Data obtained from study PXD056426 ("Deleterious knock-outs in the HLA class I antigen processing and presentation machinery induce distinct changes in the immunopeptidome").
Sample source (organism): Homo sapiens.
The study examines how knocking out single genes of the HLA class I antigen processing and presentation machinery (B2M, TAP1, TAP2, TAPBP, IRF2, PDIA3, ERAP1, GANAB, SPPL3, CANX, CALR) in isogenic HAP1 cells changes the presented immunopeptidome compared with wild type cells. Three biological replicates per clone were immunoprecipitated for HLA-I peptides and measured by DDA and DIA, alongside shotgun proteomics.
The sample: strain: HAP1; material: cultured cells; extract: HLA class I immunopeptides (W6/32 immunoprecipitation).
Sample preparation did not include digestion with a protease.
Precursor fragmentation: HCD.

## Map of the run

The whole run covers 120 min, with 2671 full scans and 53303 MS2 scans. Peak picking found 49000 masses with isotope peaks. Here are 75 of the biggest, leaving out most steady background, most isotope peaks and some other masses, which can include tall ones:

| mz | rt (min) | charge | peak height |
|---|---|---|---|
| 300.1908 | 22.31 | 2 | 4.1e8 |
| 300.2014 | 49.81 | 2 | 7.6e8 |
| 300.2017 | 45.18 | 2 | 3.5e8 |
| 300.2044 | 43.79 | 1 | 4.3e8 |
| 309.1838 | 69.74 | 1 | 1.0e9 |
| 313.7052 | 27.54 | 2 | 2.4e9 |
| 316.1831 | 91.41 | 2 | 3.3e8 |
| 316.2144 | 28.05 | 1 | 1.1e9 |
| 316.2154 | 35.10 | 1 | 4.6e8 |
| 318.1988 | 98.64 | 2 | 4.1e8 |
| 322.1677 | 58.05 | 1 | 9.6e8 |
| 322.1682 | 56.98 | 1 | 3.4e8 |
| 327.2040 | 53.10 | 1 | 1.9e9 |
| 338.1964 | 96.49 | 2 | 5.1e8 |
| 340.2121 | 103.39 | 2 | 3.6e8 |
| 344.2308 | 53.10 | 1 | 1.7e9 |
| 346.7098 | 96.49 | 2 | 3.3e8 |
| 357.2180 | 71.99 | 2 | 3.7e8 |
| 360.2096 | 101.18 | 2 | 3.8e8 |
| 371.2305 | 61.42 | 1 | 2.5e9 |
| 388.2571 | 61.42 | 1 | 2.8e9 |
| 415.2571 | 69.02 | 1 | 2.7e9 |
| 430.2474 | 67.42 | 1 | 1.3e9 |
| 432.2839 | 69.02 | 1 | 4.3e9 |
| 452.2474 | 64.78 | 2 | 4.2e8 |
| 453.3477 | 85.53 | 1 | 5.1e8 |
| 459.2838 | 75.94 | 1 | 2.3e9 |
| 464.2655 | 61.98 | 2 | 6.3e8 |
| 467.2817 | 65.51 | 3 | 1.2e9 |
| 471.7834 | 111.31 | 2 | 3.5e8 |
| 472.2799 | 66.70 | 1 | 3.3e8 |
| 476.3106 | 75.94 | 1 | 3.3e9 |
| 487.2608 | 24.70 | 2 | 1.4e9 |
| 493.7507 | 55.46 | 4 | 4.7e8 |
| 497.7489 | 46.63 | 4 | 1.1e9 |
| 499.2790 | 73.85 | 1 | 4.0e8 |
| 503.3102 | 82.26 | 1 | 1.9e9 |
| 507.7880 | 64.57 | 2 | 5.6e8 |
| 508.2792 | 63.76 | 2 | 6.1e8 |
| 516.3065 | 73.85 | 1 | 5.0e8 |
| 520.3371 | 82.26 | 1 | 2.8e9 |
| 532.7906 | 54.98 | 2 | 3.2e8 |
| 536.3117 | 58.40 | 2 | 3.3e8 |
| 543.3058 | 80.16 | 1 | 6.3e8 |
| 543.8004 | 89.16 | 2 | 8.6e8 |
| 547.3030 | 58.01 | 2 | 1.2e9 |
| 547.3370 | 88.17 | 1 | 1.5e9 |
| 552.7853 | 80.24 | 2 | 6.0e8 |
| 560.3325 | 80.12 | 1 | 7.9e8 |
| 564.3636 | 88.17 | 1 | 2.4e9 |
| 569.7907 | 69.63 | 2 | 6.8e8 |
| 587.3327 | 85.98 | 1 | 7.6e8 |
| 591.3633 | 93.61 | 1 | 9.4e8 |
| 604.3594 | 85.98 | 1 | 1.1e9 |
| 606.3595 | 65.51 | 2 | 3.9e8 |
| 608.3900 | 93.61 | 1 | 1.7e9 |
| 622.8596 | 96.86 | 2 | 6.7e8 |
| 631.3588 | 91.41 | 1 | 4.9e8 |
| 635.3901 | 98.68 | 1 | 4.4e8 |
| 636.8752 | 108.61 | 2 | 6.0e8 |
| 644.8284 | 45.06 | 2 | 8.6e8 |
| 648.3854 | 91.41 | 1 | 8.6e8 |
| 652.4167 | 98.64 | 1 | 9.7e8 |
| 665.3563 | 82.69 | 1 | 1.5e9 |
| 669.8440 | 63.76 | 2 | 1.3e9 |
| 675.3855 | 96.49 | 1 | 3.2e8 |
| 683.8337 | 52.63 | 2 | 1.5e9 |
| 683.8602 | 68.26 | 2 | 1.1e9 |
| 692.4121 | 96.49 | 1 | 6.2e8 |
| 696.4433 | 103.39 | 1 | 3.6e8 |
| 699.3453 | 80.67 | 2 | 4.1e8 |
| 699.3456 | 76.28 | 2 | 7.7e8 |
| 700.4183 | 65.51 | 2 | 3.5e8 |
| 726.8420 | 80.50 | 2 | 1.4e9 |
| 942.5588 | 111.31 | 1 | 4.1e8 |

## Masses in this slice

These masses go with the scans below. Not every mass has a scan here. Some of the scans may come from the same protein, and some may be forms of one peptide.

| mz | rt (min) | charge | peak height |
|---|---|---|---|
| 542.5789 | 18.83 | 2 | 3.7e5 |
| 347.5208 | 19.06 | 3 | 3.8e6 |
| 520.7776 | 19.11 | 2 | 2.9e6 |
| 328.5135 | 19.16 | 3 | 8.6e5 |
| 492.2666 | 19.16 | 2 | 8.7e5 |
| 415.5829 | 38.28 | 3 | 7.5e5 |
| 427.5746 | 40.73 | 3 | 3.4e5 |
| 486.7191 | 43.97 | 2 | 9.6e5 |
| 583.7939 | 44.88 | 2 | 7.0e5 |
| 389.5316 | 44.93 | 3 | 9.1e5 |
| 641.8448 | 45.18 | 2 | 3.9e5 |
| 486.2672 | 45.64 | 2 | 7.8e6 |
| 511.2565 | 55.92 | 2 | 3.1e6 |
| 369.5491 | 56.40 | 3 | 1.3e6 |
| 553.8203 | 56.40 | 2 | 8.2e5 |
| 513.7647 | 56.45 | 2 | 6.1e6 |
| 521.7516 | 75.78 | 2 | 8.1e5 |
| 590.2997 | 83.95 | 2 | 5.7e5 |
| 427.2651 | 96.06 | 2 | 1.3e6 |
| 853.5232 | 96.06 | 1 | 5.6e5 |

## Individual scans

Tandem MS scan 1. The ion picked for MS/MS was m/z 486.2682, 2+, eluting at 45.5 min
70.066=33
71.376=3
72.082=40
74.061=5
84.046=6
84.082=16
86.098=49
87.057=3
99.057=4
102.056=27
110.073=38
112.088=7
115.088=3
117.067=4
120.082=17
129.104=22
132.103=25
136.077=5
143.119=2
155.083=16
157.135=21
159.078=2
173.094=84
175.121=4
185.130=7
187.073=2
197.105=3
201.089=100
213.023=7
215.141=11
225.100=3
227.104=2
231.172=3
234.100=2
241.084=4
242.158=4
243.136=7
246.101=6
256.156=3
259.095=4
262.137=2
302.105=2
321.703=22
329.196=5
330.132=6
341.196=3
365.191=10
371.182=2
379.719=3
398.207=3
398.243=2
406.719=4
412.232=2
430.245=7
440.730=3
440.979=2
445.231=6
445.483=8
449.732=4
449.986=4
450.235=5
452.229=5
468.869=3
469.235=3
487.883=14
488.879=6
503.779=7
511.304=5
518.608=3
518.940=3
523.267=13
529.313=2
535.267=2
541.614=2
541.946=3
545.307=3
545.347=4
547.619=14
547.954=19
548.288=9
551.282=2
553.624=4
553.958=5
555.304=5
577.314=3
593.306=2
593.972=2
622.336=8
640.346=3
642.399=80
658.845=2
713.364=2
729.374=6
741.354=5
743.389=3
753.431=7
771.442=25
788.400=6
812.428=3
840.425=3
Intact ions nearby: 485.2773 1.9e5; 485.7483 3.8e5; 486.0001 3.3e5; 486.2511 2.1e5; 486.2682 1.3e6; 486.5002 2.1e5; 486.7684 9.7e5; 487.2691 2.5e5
Best hit: AEEPSRAVL
Conf.: very strong
Not ruled out: none
Protein: Microtubule-associated protein 1B (MAP1B, P46821)
Ion assignments: immonium P = 70.066 | immonium V = 72.082 | immonium E-H2O = 84.046 | immonium L/I = 86.098 | immonium E = 102.056 | immonium R-NH3 = 112.088 | y1 = 132.103 | a2 = 173.094 | b2 = 201.089 | int EP = 227.104 | y2 = 231.172 | int EE-H2O = 241.084 | int EE = 259.095 | y6^2 = 321.703 | b3 = 330.132 | int PSR = 341.196 | b7^2 = 371.182 | int PSRA = 412.232 | int PSRAV = 511.304 | y5 = 545.347 | y6 = 642.399 | a7 = 713.364 | b7 = 741.354 | y7-H2O = 753.431 | y7 = 771.442 | a8 = 812.428 | b8 = 840.425

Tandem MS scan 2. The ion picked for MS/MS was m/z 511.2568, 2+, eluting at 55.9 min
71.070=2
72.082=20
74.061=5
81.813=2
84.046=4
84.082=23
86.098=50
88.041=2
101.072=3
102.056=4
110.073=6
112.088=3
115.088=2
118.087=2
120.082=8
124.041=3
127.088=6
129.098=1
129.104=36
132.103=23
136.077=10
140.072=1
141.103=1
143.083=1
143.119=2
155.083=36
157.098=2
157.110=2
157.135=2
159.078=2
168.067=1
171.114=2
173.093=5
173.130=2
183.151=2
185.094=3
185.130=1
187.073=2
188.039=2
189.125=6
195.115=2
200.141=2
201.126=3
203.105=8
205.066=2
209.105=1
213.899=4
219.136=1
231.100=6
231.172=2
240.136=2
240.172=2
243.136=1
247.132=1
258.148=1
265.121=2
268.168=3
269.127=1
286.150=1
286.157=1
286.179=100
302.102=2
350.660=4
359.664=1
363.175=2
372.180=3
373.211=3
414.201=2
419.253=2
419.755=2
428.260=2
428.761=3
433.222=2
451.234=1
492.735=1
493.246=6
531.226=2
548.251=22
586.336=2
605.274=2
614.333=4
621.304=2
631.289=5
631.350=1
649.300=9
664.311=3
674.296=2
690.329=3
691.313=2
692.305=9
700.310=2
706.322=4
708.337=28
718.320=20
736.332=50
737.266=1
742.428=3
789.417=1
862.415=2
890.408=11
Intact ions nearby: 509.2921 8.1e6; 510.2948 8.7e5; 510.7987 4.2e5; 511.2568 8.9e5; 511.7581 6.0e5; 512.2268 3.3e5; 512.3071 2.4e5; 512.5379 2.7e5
Best hit: REFDTSPGL
Conf.: very strong
Not ruled out: none
Protein: Brefeldin A-inhibited guanine nucleotide-exchange protein 3 (ARFGEF3, Q5TH69)
Ion assignments: immonium T = 74.061 | immonium E-H2O = 84.046 | immonium L/I = 86.098 | immonium D = 88.041 | immonium E = 102.056 | immonium R-NH3 = 112.088 | immonium F = 120.082 | int PG-CO = 127.088 | y1 = 132.103 | int PG = 155.083 | int SP-CO = 157.098 | y2-H2O = 171.114 | int SP = 185.094 | y2 = 189.125 | y3-H2O = 268.168 | b2-NH3 = 269.127 | b2 = 286.150 | y3 = 286.179 | b6-H2O^2 = 359.664 | y4 = 373.211 | b3 = 433.222 | b4-NH3 = 531.226 | b4 = 548.251 | a5 = 621.304 | b5-H2O = 631.289 | b5 = 649.300 | a6 = 708.337 | b6-H2O = 718.320 | b6 = 736.332 | a8 = 862.415 | b8 = 890.408

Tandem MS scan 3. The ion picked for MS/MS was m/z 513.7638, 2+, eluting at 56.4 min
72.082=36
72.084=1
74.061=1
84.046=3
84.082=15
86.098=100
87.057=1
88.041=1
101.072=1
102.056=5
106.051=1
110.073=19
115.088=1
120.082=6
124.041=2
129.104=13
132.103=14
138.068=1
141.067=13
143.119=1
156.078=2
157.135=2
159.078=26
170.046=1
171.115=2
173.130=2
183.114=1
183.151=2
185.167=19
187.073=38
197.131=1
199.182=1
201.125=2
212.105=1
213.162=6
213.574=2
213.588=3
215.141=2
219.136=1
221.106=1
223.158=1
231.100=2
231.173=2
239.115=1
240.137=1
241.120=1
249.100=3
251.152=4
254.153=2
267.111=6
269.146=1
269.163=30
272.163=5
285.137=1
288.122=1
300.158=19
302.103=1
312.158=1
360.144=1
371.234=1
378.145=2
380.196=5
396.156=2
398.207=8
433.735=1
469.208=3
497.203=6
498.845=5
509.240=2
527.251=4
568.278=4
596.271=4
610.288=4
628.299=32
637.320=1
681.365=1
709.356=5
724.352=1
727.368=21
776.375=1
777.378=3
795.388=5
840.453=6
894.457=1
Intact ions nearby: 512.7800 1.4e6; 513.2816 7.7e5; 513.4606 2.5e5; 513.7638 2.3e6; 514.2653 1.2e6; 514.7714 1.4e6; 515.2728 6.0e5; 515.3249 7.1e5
Best hit: GEIVTEEHL
Conf.: very strong
Not ruled out: none
Protein: Microtubule-associated protein 1B (MAP1B, P46821)
Ion assignments: immonium V = 72.082 | immonium T = 74.061 | immonium E-H2O = 84.046 | immonium L/I = 86.098 | immonium E = 102.056 | immonium H = 110.073 | y1 = 132.103 | a2 = 159.078 | int VT-CO = 173.130 | int VT-H2O = 183.114 | int IV-CO = 185.167 | b2 = 187.073 | int VT = 201.125 | int IV = 213.162 | int TE = 231.100 | int EH-CO = 239.115 | int EH-H2O = 249.100 | y2-H2O = 251.152 | int EH = 267.111 | y2 = 269.163 | a3 = 272.163 | b3 = 300.158 | int TEE = 360.144 | int EEH-H2O = 378.145 | y3-H2O = 380.196 | int EEH = 396.156 | y3 = 398.207 | int TEEH = 497.203 | y4-H2O = 509.240 | y4 = 527.251 | y5-H2O = 610.288 | y5 = 628.299 | y6-H2O = 709.356 | y6 = 727.368 | y7 = 840.453

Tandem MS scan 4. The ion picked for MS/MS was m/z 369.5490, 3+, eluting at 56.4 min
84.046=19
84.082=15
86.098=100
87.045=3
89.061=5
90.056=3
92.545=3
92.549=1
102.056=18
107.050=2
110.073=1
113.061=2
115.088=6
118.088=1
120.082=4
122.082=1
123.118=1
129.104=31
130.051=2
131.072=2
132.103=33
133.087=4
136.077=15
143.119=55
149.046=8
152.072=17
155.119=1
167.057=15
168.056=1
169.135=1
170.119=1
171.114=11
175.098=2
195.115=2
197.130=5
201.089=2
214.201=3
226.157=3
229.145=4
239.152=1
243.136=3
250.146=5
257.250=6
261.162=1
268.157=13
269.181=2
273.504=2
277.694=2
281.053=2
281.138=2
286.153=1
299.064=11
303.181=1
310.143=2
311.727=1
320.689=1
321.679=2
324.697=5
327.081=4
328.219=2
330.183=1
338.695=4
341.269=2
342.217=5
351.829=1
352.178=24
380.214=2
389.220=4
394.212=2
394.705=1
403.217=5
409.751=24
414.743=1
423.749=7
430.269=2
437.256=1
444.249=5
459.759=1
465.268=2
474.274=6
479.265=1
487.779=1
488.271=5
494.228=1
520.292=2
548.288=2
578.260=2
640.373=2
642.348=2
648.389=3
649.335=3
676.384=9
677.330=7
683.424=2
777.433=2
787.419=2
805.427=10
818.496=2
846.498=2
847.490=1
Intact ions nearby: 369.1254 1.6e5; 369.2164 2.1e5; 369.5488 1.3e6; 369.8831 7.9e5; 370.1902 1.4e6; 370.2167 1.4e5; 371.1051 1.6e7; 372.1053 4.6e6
Best hit: GLKVREYEL
Conf.: very strong
Not ruled out: none
Protein: Large ribosomal subunit protein uL5 (RPL11, P62913)
Ion assignments: immonium E-H2O = 84.046 | immonium K-NH3 = 84.082 | immonium L/I = 86.098 | immonium E = 102.056 | y1 = 132.103 | immonium Y = 136.077 | a2 = 143.119 | b2 = 171.114 | y2-H2O = 243.136 | b5-NH3^2 = 269.181 | b5^2 = 277.694 | b6^2 = 342.217 | b7-H2O^2 = 414.743 | b7^2 = 423.749 | y7-H2O^2 = 459.759 | b8-H2O^2 = 479.265 | b8^2 = 488.271 | int VREY = 548.288 | int REYE = 578.260 | b6 = 683.424 | a7 = 818.496 | b7 = 846.498 | b7 13C = 847.490

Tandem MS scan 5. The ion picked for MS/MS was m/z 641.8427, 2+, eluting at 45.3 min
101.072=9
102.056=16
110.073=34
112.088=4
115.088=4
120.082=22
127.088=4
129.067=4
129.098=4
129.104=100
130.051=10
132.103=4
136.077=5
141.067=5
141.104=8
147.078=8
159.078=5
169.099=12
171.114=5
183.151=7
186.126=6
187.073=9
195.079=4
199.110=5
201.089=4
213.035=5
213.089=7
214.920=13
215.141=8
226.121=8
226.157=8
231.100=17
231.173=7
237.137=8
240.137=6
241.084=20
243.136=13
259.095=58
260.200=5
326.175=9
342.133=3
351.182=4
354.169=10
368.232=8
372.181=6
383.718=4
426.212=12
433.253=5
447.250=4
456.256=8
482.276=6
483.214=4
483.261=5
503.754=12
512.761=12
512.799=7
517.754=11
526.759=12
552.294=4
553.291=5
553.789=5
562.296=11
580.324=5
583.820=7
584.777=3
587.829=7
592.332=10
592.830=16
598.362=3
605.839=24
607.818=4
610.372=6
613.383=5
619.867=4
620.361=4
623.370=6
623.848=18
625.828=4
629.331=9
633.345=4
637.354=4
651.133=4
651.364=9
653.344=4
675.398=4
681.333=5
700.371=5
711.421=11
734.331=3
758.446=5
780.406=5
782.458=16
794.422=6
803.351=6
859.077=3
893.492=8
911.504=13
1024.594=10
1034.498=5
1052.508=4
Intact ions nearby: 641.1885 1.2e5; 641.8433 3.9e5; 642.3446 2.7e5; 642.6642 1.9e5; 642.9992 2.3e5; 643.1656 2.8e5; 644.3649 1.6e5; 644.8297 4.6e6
Best hit: EEIEATKNHVL
Conf.: very strong
Not ruled out: none
Protein: Large ribosomal subunit protein mL37 (MRPL37, Q9BZE1)
Ion assignments: a1 = 102.056 | immonium H = 110.073 | y1 = 132.103 | a2 = 231.100 | y2 = 231.173 | b2-H2O = 241.084 | b2 = 259.095 | int NHV = 351.182 | b3-H2O = 354.169 | y3 = 368.232 | b3 = 372.181 | y8-H2O^2 = 447.250 | y8^2 = 456.256 | y4 = 482.276 | b4-H2O = 483.214 | y9^2 = 512.799 | b9-H2O^2 = 517.754 | b9^2 = 526.759 | y5 = 610.372 | y6 = 711.421 | y7 = 782.458 | y8-H2O = 893.492 | y8 = 911.504 | y9 = 1024.594 | b9-H2O = 1034.498 | b9 = 1052.508

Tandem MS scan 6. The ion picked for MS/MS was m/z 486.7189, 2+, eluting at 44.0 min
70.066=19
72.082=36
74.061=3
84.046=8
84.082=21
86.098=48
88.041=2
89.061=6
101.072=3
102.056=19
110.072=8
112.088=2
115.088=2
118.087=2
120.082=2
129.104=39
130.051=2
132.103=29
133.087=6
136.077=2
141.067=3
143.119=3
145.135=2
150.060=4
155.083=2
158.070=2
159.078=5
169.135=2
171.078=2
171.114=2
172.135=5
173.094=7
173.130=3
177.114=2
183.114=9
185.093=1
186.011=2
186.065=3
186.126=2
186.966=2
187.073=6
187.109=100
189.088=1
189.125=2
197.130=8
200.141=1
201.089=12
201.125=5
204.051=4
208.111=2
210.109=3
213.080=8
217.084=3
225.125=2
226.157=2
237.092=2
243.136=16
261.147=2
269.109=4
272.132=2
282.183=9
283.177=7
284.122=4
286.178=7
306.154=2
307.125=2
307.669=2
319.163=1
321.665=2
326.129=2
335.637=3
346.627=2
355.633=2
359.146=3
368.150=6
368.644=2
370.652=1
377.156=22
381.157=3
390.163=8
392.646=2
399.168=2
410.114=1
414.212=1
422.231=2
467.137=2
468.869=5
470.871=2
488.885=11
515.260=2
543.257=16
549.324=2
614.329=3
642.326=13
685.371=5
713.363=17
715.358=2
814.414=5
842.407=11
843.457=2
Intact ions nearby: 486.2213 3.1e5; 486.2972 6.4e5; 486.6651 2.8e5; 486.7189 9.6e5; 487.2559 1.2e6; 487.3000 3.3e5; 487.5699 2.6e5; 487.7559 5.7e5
Best hit: not identified

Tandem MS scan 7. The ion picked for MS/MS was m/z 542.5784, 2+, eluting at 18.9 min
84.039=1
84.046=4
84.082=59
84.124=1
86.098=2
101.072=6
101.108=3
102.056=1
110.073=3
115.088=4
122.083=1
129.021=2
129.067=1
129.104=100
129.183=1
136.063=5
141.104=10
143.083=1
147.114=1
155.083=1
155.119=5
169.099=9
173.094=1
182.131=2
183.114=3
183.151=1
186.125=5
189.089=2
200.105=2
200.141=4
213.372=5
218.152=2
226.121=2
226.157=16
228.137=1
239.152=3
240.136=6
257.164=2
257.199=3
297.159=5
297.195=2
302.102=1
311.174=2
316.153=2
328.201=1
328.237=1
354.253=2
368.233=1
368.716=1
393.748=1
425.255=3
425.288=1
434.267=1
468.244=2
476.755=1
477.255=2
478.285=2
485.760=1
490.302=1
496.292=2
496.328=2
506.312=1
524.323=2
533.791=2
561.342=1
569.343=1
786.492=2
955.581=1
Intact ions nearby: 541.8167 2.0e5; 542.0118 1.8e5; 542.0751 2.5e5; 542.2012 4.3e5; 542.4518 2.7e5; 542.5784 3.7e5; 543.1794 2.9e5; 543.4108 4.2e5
Best hit: no reliable match

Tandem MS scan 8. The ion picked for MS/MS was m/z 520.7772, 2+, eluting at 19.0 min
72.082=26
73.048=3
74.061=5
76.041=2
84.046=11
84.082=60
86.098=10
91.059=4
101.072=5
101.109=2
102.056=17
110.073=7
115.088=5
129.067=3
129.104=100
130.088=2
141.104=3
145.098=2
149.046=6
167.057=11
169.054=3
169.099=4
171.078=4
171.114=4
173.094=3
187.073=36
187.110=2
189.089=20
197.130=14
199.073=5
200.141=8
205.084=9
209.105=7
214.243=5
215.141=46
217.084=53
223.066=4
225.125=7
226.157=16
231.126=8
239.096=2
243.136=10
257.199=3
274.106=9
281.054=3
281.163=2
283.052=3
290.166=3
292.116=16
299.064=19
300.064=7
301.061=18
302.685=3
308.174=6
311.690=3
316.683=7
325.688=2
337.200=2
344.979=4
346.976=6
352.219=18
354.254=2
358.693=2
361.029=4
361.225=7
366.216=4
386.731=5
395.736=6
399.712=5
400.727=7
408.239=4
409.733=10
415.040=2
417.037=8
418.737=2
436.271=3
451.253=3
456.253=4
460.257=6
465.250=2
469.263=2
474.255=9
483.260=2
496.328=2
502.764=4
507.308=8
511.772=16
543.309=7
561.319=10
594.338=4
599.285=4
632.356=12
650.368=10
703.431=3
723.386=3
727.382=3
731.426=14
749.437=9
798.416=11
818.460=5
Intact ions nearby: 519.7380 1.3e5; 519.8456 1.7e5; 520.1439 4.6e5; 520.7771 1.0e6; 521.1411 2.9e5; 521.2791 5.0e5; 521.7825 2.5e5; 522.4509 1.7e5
Best hit: ELAKHAVSEG
Conf.: very strong
Not ruled out: none
Protein: Histone H2B type 1-C/E/F/G/I (H2BC4, P62807) (or a close relative)
Ion assignments: immonium V = 72.082 | y1 = 76.041 | immonium E-H2O = 84.046 | immonium K-NH3 = 84.082 | immonium L/I = 86.098 | immonium K = 101.109 | a1 = 102.056 | immonium H = 110.073 | y2-H2O = 187.073 | y2 = 205.084 | a2 = 215.141 | b2-H2O = 225.125 | b2 = 243.136 | y3-H2O = 274.106 | b5-H2O^2 = 281.163 | b5^2 = 290.166 | y3 = 292.116 | int HAV = 308.174 | b6-H2O^2 = 316.683 | b6^2 = 325.688 | int AKH = 337.200 | b7-H2O^2 = 366.216 | y8^2 = 399.712 | int AKHA = 408.239 | b8-H2O^2 = 409.733 | b8^2 = 418.737 | int KHAV = 436.271 | y9^2 = 456.253 | b9-H2O^2 = 474.255 | b9^2 = 483.260 | p-H2O^2 = 511.772 | b5-H2O = 561.319 | y6 = 599.285 | b6-H2O = 632.356 | b6 = 650.368 | y7 = 727.382 | b7-H2O = 731.426 | b7 = 749.437 | y8 = 798.416 | b8-H2O = 818.460

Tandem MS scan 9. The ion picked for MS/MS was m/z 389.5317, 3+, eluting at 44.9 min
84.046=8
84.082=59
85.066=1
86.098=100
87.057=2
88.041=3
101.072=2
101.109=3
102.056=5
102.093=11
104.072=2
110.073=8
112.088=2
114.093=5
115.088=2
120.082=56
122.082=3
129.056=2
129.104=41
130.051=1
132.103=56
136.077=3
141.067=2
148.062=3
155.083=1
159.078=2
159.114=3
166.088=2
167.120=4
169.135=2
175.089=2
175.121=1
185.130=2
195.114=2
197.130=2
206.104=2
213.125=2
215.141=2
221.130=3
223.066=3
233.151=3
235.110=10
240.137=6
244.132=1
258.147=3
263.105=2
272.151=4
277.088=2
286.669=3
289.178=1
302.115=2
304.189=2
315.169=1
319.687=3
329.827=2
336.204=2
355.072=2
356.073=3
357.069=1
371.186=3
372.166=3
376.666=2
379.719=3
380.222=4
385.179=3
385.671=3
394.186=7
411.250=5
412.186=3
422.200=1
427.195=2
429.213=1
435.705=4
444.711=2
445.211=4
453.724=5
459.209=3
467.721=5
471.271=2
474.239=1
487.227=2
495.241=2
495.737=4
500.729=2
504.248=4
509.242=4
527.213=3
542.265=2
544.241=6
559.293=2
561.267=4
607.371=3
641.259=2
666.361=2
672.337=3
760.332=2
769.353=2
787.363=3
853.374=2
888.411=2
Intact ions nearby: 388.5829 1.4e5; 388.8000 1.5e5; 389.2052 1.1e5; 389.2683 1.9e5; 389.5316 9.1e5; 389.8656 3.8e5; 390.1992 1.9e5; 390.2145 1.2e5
Best hit: KEGNDKDFTL
Conf.: very strong
Not ruled out: none
Protein: Hydroxymethylglutaryl-CoA synthase, cytoplasmic (HMGCS1, Q01581)
Ion assignments: immonium E-H2O = 84.046 | immonium K-NH3 = 84.082 | immonium L/I = 86.098 | immonium N = 87.057 | immonium D = 88.041 | a1 = 101.109 | immonium E = 102.056 | y1-H2O = 114.093 | immonium F = 120.082 | y1 = 132.103 | b4-H2O^2 = 206.104 | y2-H2O = 215.141 | y2 = 233.151 | int DF-CO = 235.110 | b2-H2O = 240.137 | int DK = 244.132 | b2 = 258.147 | int DF = 263.105 | b3 = 315.169 | y3 = 380.222 | b7-H2O^2 = 385.179 | b7-NH3^2 = 385.671 | b7^2 = 394.186 | b4-NH3 = 412.186 | b4 = 429.213 | b8-NH3^2 = 459.209 | b8^2 = 467.721 | b9-H2O^2 = 509.242 | b5-NH3 = 527.213 | b5 = 544.241 | b6 = 672.337 | b7-H2O = 769.353 | b7 = 787.363

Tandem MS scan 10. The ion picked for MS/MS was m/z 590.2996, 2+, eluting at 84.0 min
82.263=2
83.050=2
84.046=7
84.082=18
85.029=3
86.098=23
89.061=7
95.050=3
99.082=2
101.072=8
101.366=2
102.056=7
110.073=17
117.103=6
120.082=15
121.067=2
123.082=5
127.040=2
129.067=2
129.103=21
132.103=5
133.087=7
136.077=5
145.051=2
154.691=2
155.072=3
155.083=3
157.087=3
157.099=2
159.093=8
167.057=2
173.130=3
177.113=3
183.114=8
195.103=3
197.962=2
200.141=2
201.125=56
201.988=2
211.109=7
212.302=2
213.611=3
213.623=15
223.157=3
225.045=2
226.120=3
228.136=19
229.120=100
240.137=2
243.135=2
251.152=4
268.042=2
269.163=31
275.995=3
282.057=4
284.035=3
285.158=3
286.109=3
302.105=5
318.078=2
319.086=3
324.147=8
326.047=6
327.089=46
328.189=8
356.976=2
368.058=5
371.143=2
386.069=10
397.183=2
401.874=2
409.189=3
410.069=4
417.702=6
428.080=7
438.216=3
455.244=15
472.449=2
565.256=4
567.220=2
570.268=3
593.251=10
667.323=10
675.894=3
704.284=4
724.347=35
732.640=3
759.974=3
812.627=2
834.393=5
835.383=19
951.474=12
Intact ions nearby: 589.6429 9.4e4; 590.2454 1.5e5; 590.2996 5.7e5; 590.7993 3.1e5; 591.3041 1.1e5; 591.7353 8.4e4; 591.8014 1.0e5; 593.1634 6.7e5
Best hit: VEVQGPDWHL
Conf.: very strong
Not ruled out: none
Protein: Neuroblast differentiation-associated protein AHNAK (AHNAK, Q09666)
Ion assignments: immonium E-H2O = 84.046 | immonium L/I = 86.098 | immonium Q = 101.072 | immonium E = 102.056 | immonium H = 110.073 | y1 = 132.103 | int GP = 155.083 | immonium W = 159.093 | int VQ-CO = 200.141 | a2 = 201.125 | b2-H2O = 211.109 | int VQ = 228.136 | b2 = 229.120 | y2-H2O = 251.152 | y2 = 269.163 | int VQG = 285.158 | int WH = 324.147 | b3 = 328.189 | y7-H2O^2 = 417.702 | y3 = 455.244 | y4 = 570.268 | y5 = 667.323 | y6 = 724.347 | y7-H2O = 834.393 | y7-NH3 = 835.383 | y8 = 951.474

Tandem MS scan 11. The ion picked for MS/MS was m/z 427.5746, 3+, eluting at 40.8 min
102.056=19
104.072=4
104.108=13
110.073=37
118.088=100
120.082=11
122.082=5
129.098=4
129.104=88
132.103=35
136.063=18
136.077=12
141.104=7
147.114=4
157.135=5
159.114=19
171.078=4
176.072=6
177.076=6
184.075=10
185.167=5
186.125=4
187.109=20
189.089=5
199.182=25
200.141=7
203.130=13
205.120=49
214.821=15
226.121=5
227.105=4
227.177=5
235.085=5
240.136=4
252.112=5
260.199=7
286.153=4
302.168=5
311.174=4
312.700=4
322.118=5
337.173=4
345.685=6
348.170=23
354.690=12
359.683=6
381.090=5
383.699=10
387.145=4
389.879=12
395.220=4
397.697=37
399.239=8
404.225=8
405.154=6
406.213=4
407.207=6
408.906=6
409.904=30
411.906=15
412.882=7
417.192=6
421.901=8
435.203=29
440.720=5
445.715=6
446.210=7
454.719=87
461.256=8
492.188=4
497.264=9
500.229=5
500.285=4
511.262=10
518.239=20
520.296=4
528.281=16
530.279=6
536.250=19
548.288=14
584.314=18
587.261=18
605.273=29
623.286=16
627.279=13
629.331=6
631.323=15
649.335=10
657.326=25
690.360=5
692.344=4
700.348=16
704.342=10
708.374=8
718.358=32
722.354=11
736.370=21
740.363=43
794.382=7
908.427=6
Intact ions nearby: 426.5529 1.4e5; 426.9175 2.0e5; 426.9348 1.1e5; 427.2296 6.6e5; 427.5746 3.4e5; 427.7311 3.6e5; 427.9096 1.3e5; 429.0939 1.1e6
Best hit: EIMEKYNIKL
Conf.: weak
Not ruled out: none
Protein: Complement factor H-related protein 2 (CFHR2, P36980), if the peptide is right
Ion assignments: a1 = 102.056 | y1 = 132.103 | immonium Y = 136.077 | y2 = 260.199 | b6^2 = 397.697 | p-NH3^3 = 421.901 | b7-H2O^2 = 445.715 | b7-NH3^2 = 446.210 | b7^2 = 454.719 | b8^2 = 511.262 | b5 = 631.323 | b6 = 794.382 | b7 = 908.427

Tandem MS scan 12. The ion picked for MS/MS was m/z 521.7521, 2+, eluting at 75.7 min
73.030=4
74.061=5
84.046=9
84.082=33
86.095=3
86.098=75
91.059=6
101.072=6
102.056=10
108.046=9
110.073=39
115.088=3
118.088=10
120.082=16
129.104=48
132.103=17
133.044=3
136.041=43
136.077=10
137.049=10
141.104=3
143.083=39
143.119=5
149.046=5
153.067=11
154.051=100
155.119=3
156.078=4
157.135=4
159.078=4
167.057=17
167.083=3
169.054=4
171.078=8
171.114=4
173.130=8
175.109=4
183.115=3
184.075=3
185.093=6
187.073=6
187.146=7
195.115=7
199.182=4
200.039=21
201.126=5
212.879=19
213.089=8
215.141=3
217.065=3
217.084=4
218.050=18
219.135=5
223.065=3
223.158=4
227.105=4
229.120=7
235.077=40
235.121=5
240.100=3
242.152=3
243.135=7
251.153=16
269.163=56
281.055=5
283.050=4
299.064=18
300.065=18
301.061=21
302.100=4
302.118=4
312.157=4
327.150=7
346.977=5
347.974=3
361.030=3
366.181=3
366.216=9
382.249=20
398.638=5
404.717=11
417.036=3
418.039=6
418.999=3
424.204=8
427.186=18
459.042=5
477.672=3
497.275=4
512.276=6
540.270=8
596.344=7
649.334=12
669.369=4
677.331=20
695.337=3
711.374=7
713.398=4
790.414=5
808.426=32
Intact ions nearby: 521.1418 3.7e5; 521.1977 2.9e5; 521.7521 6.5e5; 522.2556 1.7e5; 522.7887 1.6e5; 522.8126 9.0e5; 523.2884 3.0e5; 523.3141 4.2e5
Best hit: SM[Oxidation]PDVDLHL
Conf.: very strong
Not ruled out: none
Protein: Neuroblast differentiation-associated protein AHNAK (AHNAK, Q09666)
Ion assignments: immonium L/I = 86.098 | immonium H = 110.073 | y1 = 132.103 | b2-CH4SO = 171.078 | b2-H2O = 217.065 | b2 = 235.077 | y2-H2O = 251.153 | y2 = 269.163 | int PDV = 312.157 | int DLH = 366.181 | y3 = 382.249 | y7^2 = 404.717 | int PDVD = 427.186 | y4 = 497.275 | int PDVDL = 540.270 | y5 = 596.344 | int PDVDLH = 677.331 | y6 = 711.374 | y7-H2O = 790.414 | y7 = 808.426

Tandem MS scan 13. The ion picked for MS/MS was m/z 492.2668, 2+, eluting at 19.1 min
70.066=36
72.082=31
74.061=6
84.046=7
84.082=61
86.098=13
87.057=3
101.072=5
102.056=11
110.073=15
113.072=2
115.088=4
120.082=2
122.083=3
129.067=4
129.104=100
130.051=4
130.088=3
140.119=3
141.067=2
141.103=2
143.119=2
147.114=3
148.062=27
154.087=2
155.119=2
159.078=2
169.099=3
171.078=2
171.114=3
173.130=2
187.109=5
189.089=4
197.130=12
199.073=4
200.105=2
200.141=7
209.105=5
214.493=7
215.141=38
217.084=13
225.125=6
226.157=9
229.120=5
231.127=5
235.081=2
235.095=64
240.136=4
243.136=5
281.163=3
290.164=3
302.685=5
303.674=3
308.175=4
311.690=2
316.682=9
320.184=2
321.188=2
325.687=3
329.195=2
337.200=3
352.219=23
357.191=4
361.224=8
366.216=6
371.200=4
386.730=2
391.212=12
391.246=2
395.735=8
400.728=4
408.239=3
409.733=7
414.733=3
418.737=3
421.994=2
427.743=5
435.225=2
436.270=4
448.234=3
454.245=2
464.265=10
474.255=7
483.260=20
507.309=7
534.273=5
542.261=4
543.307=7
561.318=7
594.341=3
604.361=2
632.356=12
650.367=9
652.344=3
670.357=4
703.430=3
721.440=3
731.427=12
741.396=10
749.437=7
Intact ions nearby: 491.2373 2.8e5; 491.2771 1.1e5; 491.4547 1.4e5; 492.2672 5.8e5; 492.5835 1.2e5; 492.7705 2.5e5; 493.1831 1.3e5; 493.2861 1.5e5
Compared with scan 8, the neutral mass is about 57.02 Da lighter. The peaks in common include scan 8's b2, b6, b6^2, b7 and b8^2. Moved by the same mass: that scan's y2 to 148.062 (y1 here), y3 to 235.095 (y2 here), y6 to 542.261 (y5 here), y7 to 670.357 (y6 here), y8 to 741.396 (y7 here).
Best hit: ELAKHAVSE
Conf.: very strong
Not ruled out: none
Protein: Histone H2B type 1-C/E/F/G/I (H2BC4, P62807) (or a close relative)
Ion assignments: immonium V = 72.082 | immonium E-H2O = 84.046 | immonium K-NH3 = 84.082 | immonium L/I = 86.098 | a1 = 102.056 | immonium H = 110.073 | y1-H2O = 130.051 | int AV-CO = 143.119 | y1 = 148.062 | int VS-H2O = 169.099 | int AV = 171.114 | int VS = 187.109 | int AK = 200.141 | int HA = 209.105 | a2 = 215.141 | y2-H2O = 217.084 | b2-H2O = 225.125 | y2 = 235.095 | b2 = 243.136 | b5-H2O^2 = 281.163 | int HAV = 308.175 | b6-H2O^2 = 316.682 | b6^2 = 325.687 | int AKH = 337.200 | b7-H2O^2 = 366.216 | y7^2 = 371.200 | int AKHA = 408.239 | b8-H2O^2 = 409.733 | b8^2 = 418.737 | y8^2 = 427.743 | int KHAV = 436.270 | p-H2O^2 = 483.260 | y5 = 542.261 | b5-H2O = 561.318 | b6-H2O = 632.356 | b6 = 650.367 | y6-H2O = 652.344 | y6 = 670.357 | a7 = 721.440 | b7-H2O = 731.427 | y7 = 741.396 | b7 = 749.437

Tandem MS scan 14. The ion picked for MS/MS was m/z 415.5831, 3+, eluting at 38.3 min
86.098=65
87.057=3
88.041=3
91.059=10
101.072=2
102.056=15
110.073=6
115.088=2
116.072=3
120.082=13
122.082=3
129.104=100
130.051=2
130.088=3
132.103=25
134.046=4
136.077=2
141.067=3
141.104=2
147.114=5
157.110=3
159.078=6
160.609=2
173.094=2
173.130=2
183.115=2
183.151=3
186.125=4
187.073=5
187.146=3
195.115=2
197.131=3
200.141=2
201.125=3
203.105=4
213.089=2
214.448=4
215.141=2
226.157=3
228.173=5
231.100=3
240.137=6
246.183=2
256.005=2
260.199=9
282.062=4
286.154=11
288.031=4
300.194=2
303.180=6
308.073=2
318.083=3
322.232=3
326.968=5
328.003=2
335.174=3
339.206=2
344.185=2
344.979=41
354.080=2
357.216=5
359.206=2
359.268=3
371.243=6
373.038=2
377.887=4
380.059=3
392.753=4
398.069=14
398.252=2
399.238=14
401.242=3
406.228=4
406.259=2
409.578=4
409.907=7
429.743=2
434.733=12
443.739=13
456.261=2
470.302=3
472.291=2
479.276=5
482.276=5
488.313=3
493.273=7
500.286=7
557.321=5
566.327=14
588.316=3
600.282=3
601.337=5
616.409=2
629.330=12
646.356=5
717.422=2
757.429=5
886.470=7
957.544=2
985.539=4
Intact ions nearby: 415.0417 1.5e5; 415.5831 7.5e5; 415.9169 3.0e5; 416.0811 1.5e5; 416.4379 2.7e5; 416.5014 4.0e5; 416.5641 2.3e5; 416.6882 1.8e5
Best hit: REITEKEVKL
Conf.: very strong
Not ruled out: none
Protein: Calmodulin-regulated spectrin-associated protein 1 (CAMSAP1, Q5T5Y3)
Ion assignments: immonium L/I = 86.098 | immonium E = 102.056 | y1 = 132.103 | y2 = 260.199 | b2 = 286.154 | y5-NH3^2 = 300.194 | int KEV-H2O = 339.206 | int EIT = 344.185 | int KEV = 357.216 | y3 = 359.268 | a3 = 371.243 | b3 = 399.238 | p-H2O^3 = 409.578 | p-NH3^3 = 409.907 | b7-H2O^2 = 434.733 | b7^2 = 443.739 | y4-H2O = 470.302 | a4 = 472.291 | b4-H2O = 482.276 | y4 = 488.313 | b8^2 = 493.273 | b4 = 500.286 | b9^2 = 557.321 | a5 = 601.337 | y5 = 616.409 | b5 = 629.330 | b6 = 757.429 | b7 = 886.470 | a8 = 957.544 | b8 = 985.539

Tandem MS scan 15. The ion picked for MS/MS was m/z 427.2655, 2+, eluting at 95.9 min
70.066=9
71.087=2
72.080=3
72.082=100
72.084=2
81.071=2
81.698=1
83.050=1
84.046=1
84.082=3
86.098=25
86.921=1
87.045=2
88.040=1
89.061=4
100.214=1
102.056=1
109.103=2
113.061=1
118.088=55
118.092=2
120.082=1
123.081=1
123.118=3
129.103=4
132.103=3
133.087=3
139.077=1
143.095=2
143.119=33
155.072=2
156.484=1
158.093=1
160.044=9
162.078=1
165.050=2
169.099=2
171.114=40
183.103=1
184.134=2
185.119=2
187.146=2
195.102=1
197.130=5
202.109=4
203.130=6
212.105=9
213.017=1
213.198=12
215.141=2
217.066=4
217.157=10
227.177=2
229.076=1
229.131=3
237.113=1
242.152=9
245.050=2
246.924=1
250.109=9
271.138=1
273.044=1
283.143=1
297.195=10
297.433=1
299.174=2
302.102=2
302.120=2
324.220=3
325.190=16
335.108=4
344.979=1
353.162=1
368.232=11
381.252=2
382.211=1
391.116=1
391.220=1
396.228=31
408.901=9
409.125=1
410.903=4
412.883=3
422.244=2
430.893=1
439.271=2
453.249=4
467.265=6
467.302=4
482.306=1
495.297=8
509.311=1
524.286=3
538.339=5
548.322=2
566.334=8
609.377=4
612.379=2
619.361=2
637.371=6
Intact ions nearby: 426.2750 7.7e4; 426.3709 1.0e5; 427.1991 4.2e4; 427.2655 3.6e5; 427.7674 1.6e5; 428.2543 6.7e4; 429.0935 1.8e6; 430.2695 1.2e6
Best hit: GLAPGGLAVV
Conf.: very strong
Not ruled out: none
Protein: Protein Wiz (WIZ, O95785)
Ion assignments: immonium P = 70.066 | immonium V = 72.080 | immonium L/I = 86.098 | y1 = 118.088 | a2 = 143.119 | int AP = 169.099 | b2 = 171.114 | int PGG = 212.105 | y2 = 217.157 | b3 = 242.152 | int APGG = 283.143 | int GGLA = 299.174 | int PGGL = 325.190 | a5 = 368.232 | b5 = 396.228 | b6 = 453.249 | int PGGLAV = 495.297 | a7 = 538.339 | b7-H2O = 548.322 | b7 = 566.334 | a8 = 609.377 | y7 = 612.379 | b8-H2O = 619.361 | b8 = 637.371

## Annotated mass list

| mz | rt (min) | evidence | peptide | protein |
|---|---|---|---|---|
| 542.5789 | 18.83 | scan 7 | unknown | - |
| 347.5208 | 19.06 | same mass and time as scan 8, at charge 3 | ELAKHAVSEG | H2BC4 (or a close relative) |
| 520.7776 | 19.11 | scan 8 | ELAKHAVSEG | H2BC4 (or a close relative) |
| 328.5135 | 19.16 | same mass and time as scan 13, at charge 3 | ELAKHAVSE | H2BC4 (or a close relative) |
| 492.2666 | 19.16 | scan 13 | ELAKHAVSE | H2BC4 (or a close relative) |
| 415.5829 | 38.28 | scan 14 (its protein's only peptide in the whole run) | REITEKEVKL | CAMSAP1 (rests on one peptide) |
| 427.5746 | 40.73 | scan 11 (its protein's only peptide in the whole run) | EIMEKYNIKL (uncertain) | CFHR2, if the peptide is right (rests on one peptide) |
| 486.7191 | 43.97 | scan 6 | unknown | - |
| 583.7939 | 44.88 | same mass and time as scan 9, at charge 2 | KEGNDKDFTL | HMGCS1 |
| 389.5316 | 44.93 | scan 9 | KEGNDKDFTL | HMGCS1 |
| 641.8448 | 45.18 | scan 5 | EEIEATKNHVL | MRPL37 |
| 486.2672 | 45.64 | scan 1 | AEEPSRAVL | MAP1B |
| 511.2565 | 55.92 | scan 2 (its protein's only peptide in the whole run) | REFDTSPGL | ARFGEF3 (rests on one peptide) |
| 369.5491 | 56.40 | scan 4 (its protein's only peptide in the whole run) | GLKVREYEL | RPL11 (rests on one peptide) |
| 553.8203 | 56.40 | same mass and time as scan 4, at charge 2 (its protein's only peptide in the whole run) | GLKVREYEL | RPL11 (rests on one peptide) |
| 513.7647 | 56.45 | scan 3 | GEIVTEEHL | MAP1B |
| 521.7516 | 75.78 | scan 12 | SM[Oxidation]PDVDLHL | AHNAK |
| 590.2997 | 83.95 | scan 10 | VEVQGPDWHL | AHNAK |
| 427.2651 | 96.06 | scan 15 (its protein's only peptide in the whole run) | GLAPGGLAVV | WIZ (rests on one peptide) |
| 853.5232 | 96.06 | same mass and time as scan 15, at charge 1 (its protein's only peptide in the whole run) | GLAPGGLAVV | WIZ (rests on one peptide) |

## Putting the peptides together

- Scans 1 and 3: 2 peptides of Microtubule-associated protein 1B (MAP1B, P46821). These scans cover residues 44-52 and 2394-2402 of its 2468 residues.
- Scans 8 and 13: 2 peptides of Histone H2B type 1-C/E/F/G/I (H2BC4, P62807). These scans cover residues 106-115 of its 126 residues. Each could also come from a close relative.
- Scans 10 and 12: 2 peptides of Neuroblast differentiation-associated protein AHNAK (AHNAK, Q09666). These scans cover residues 819-827 and 866-875 of its 5890 residues.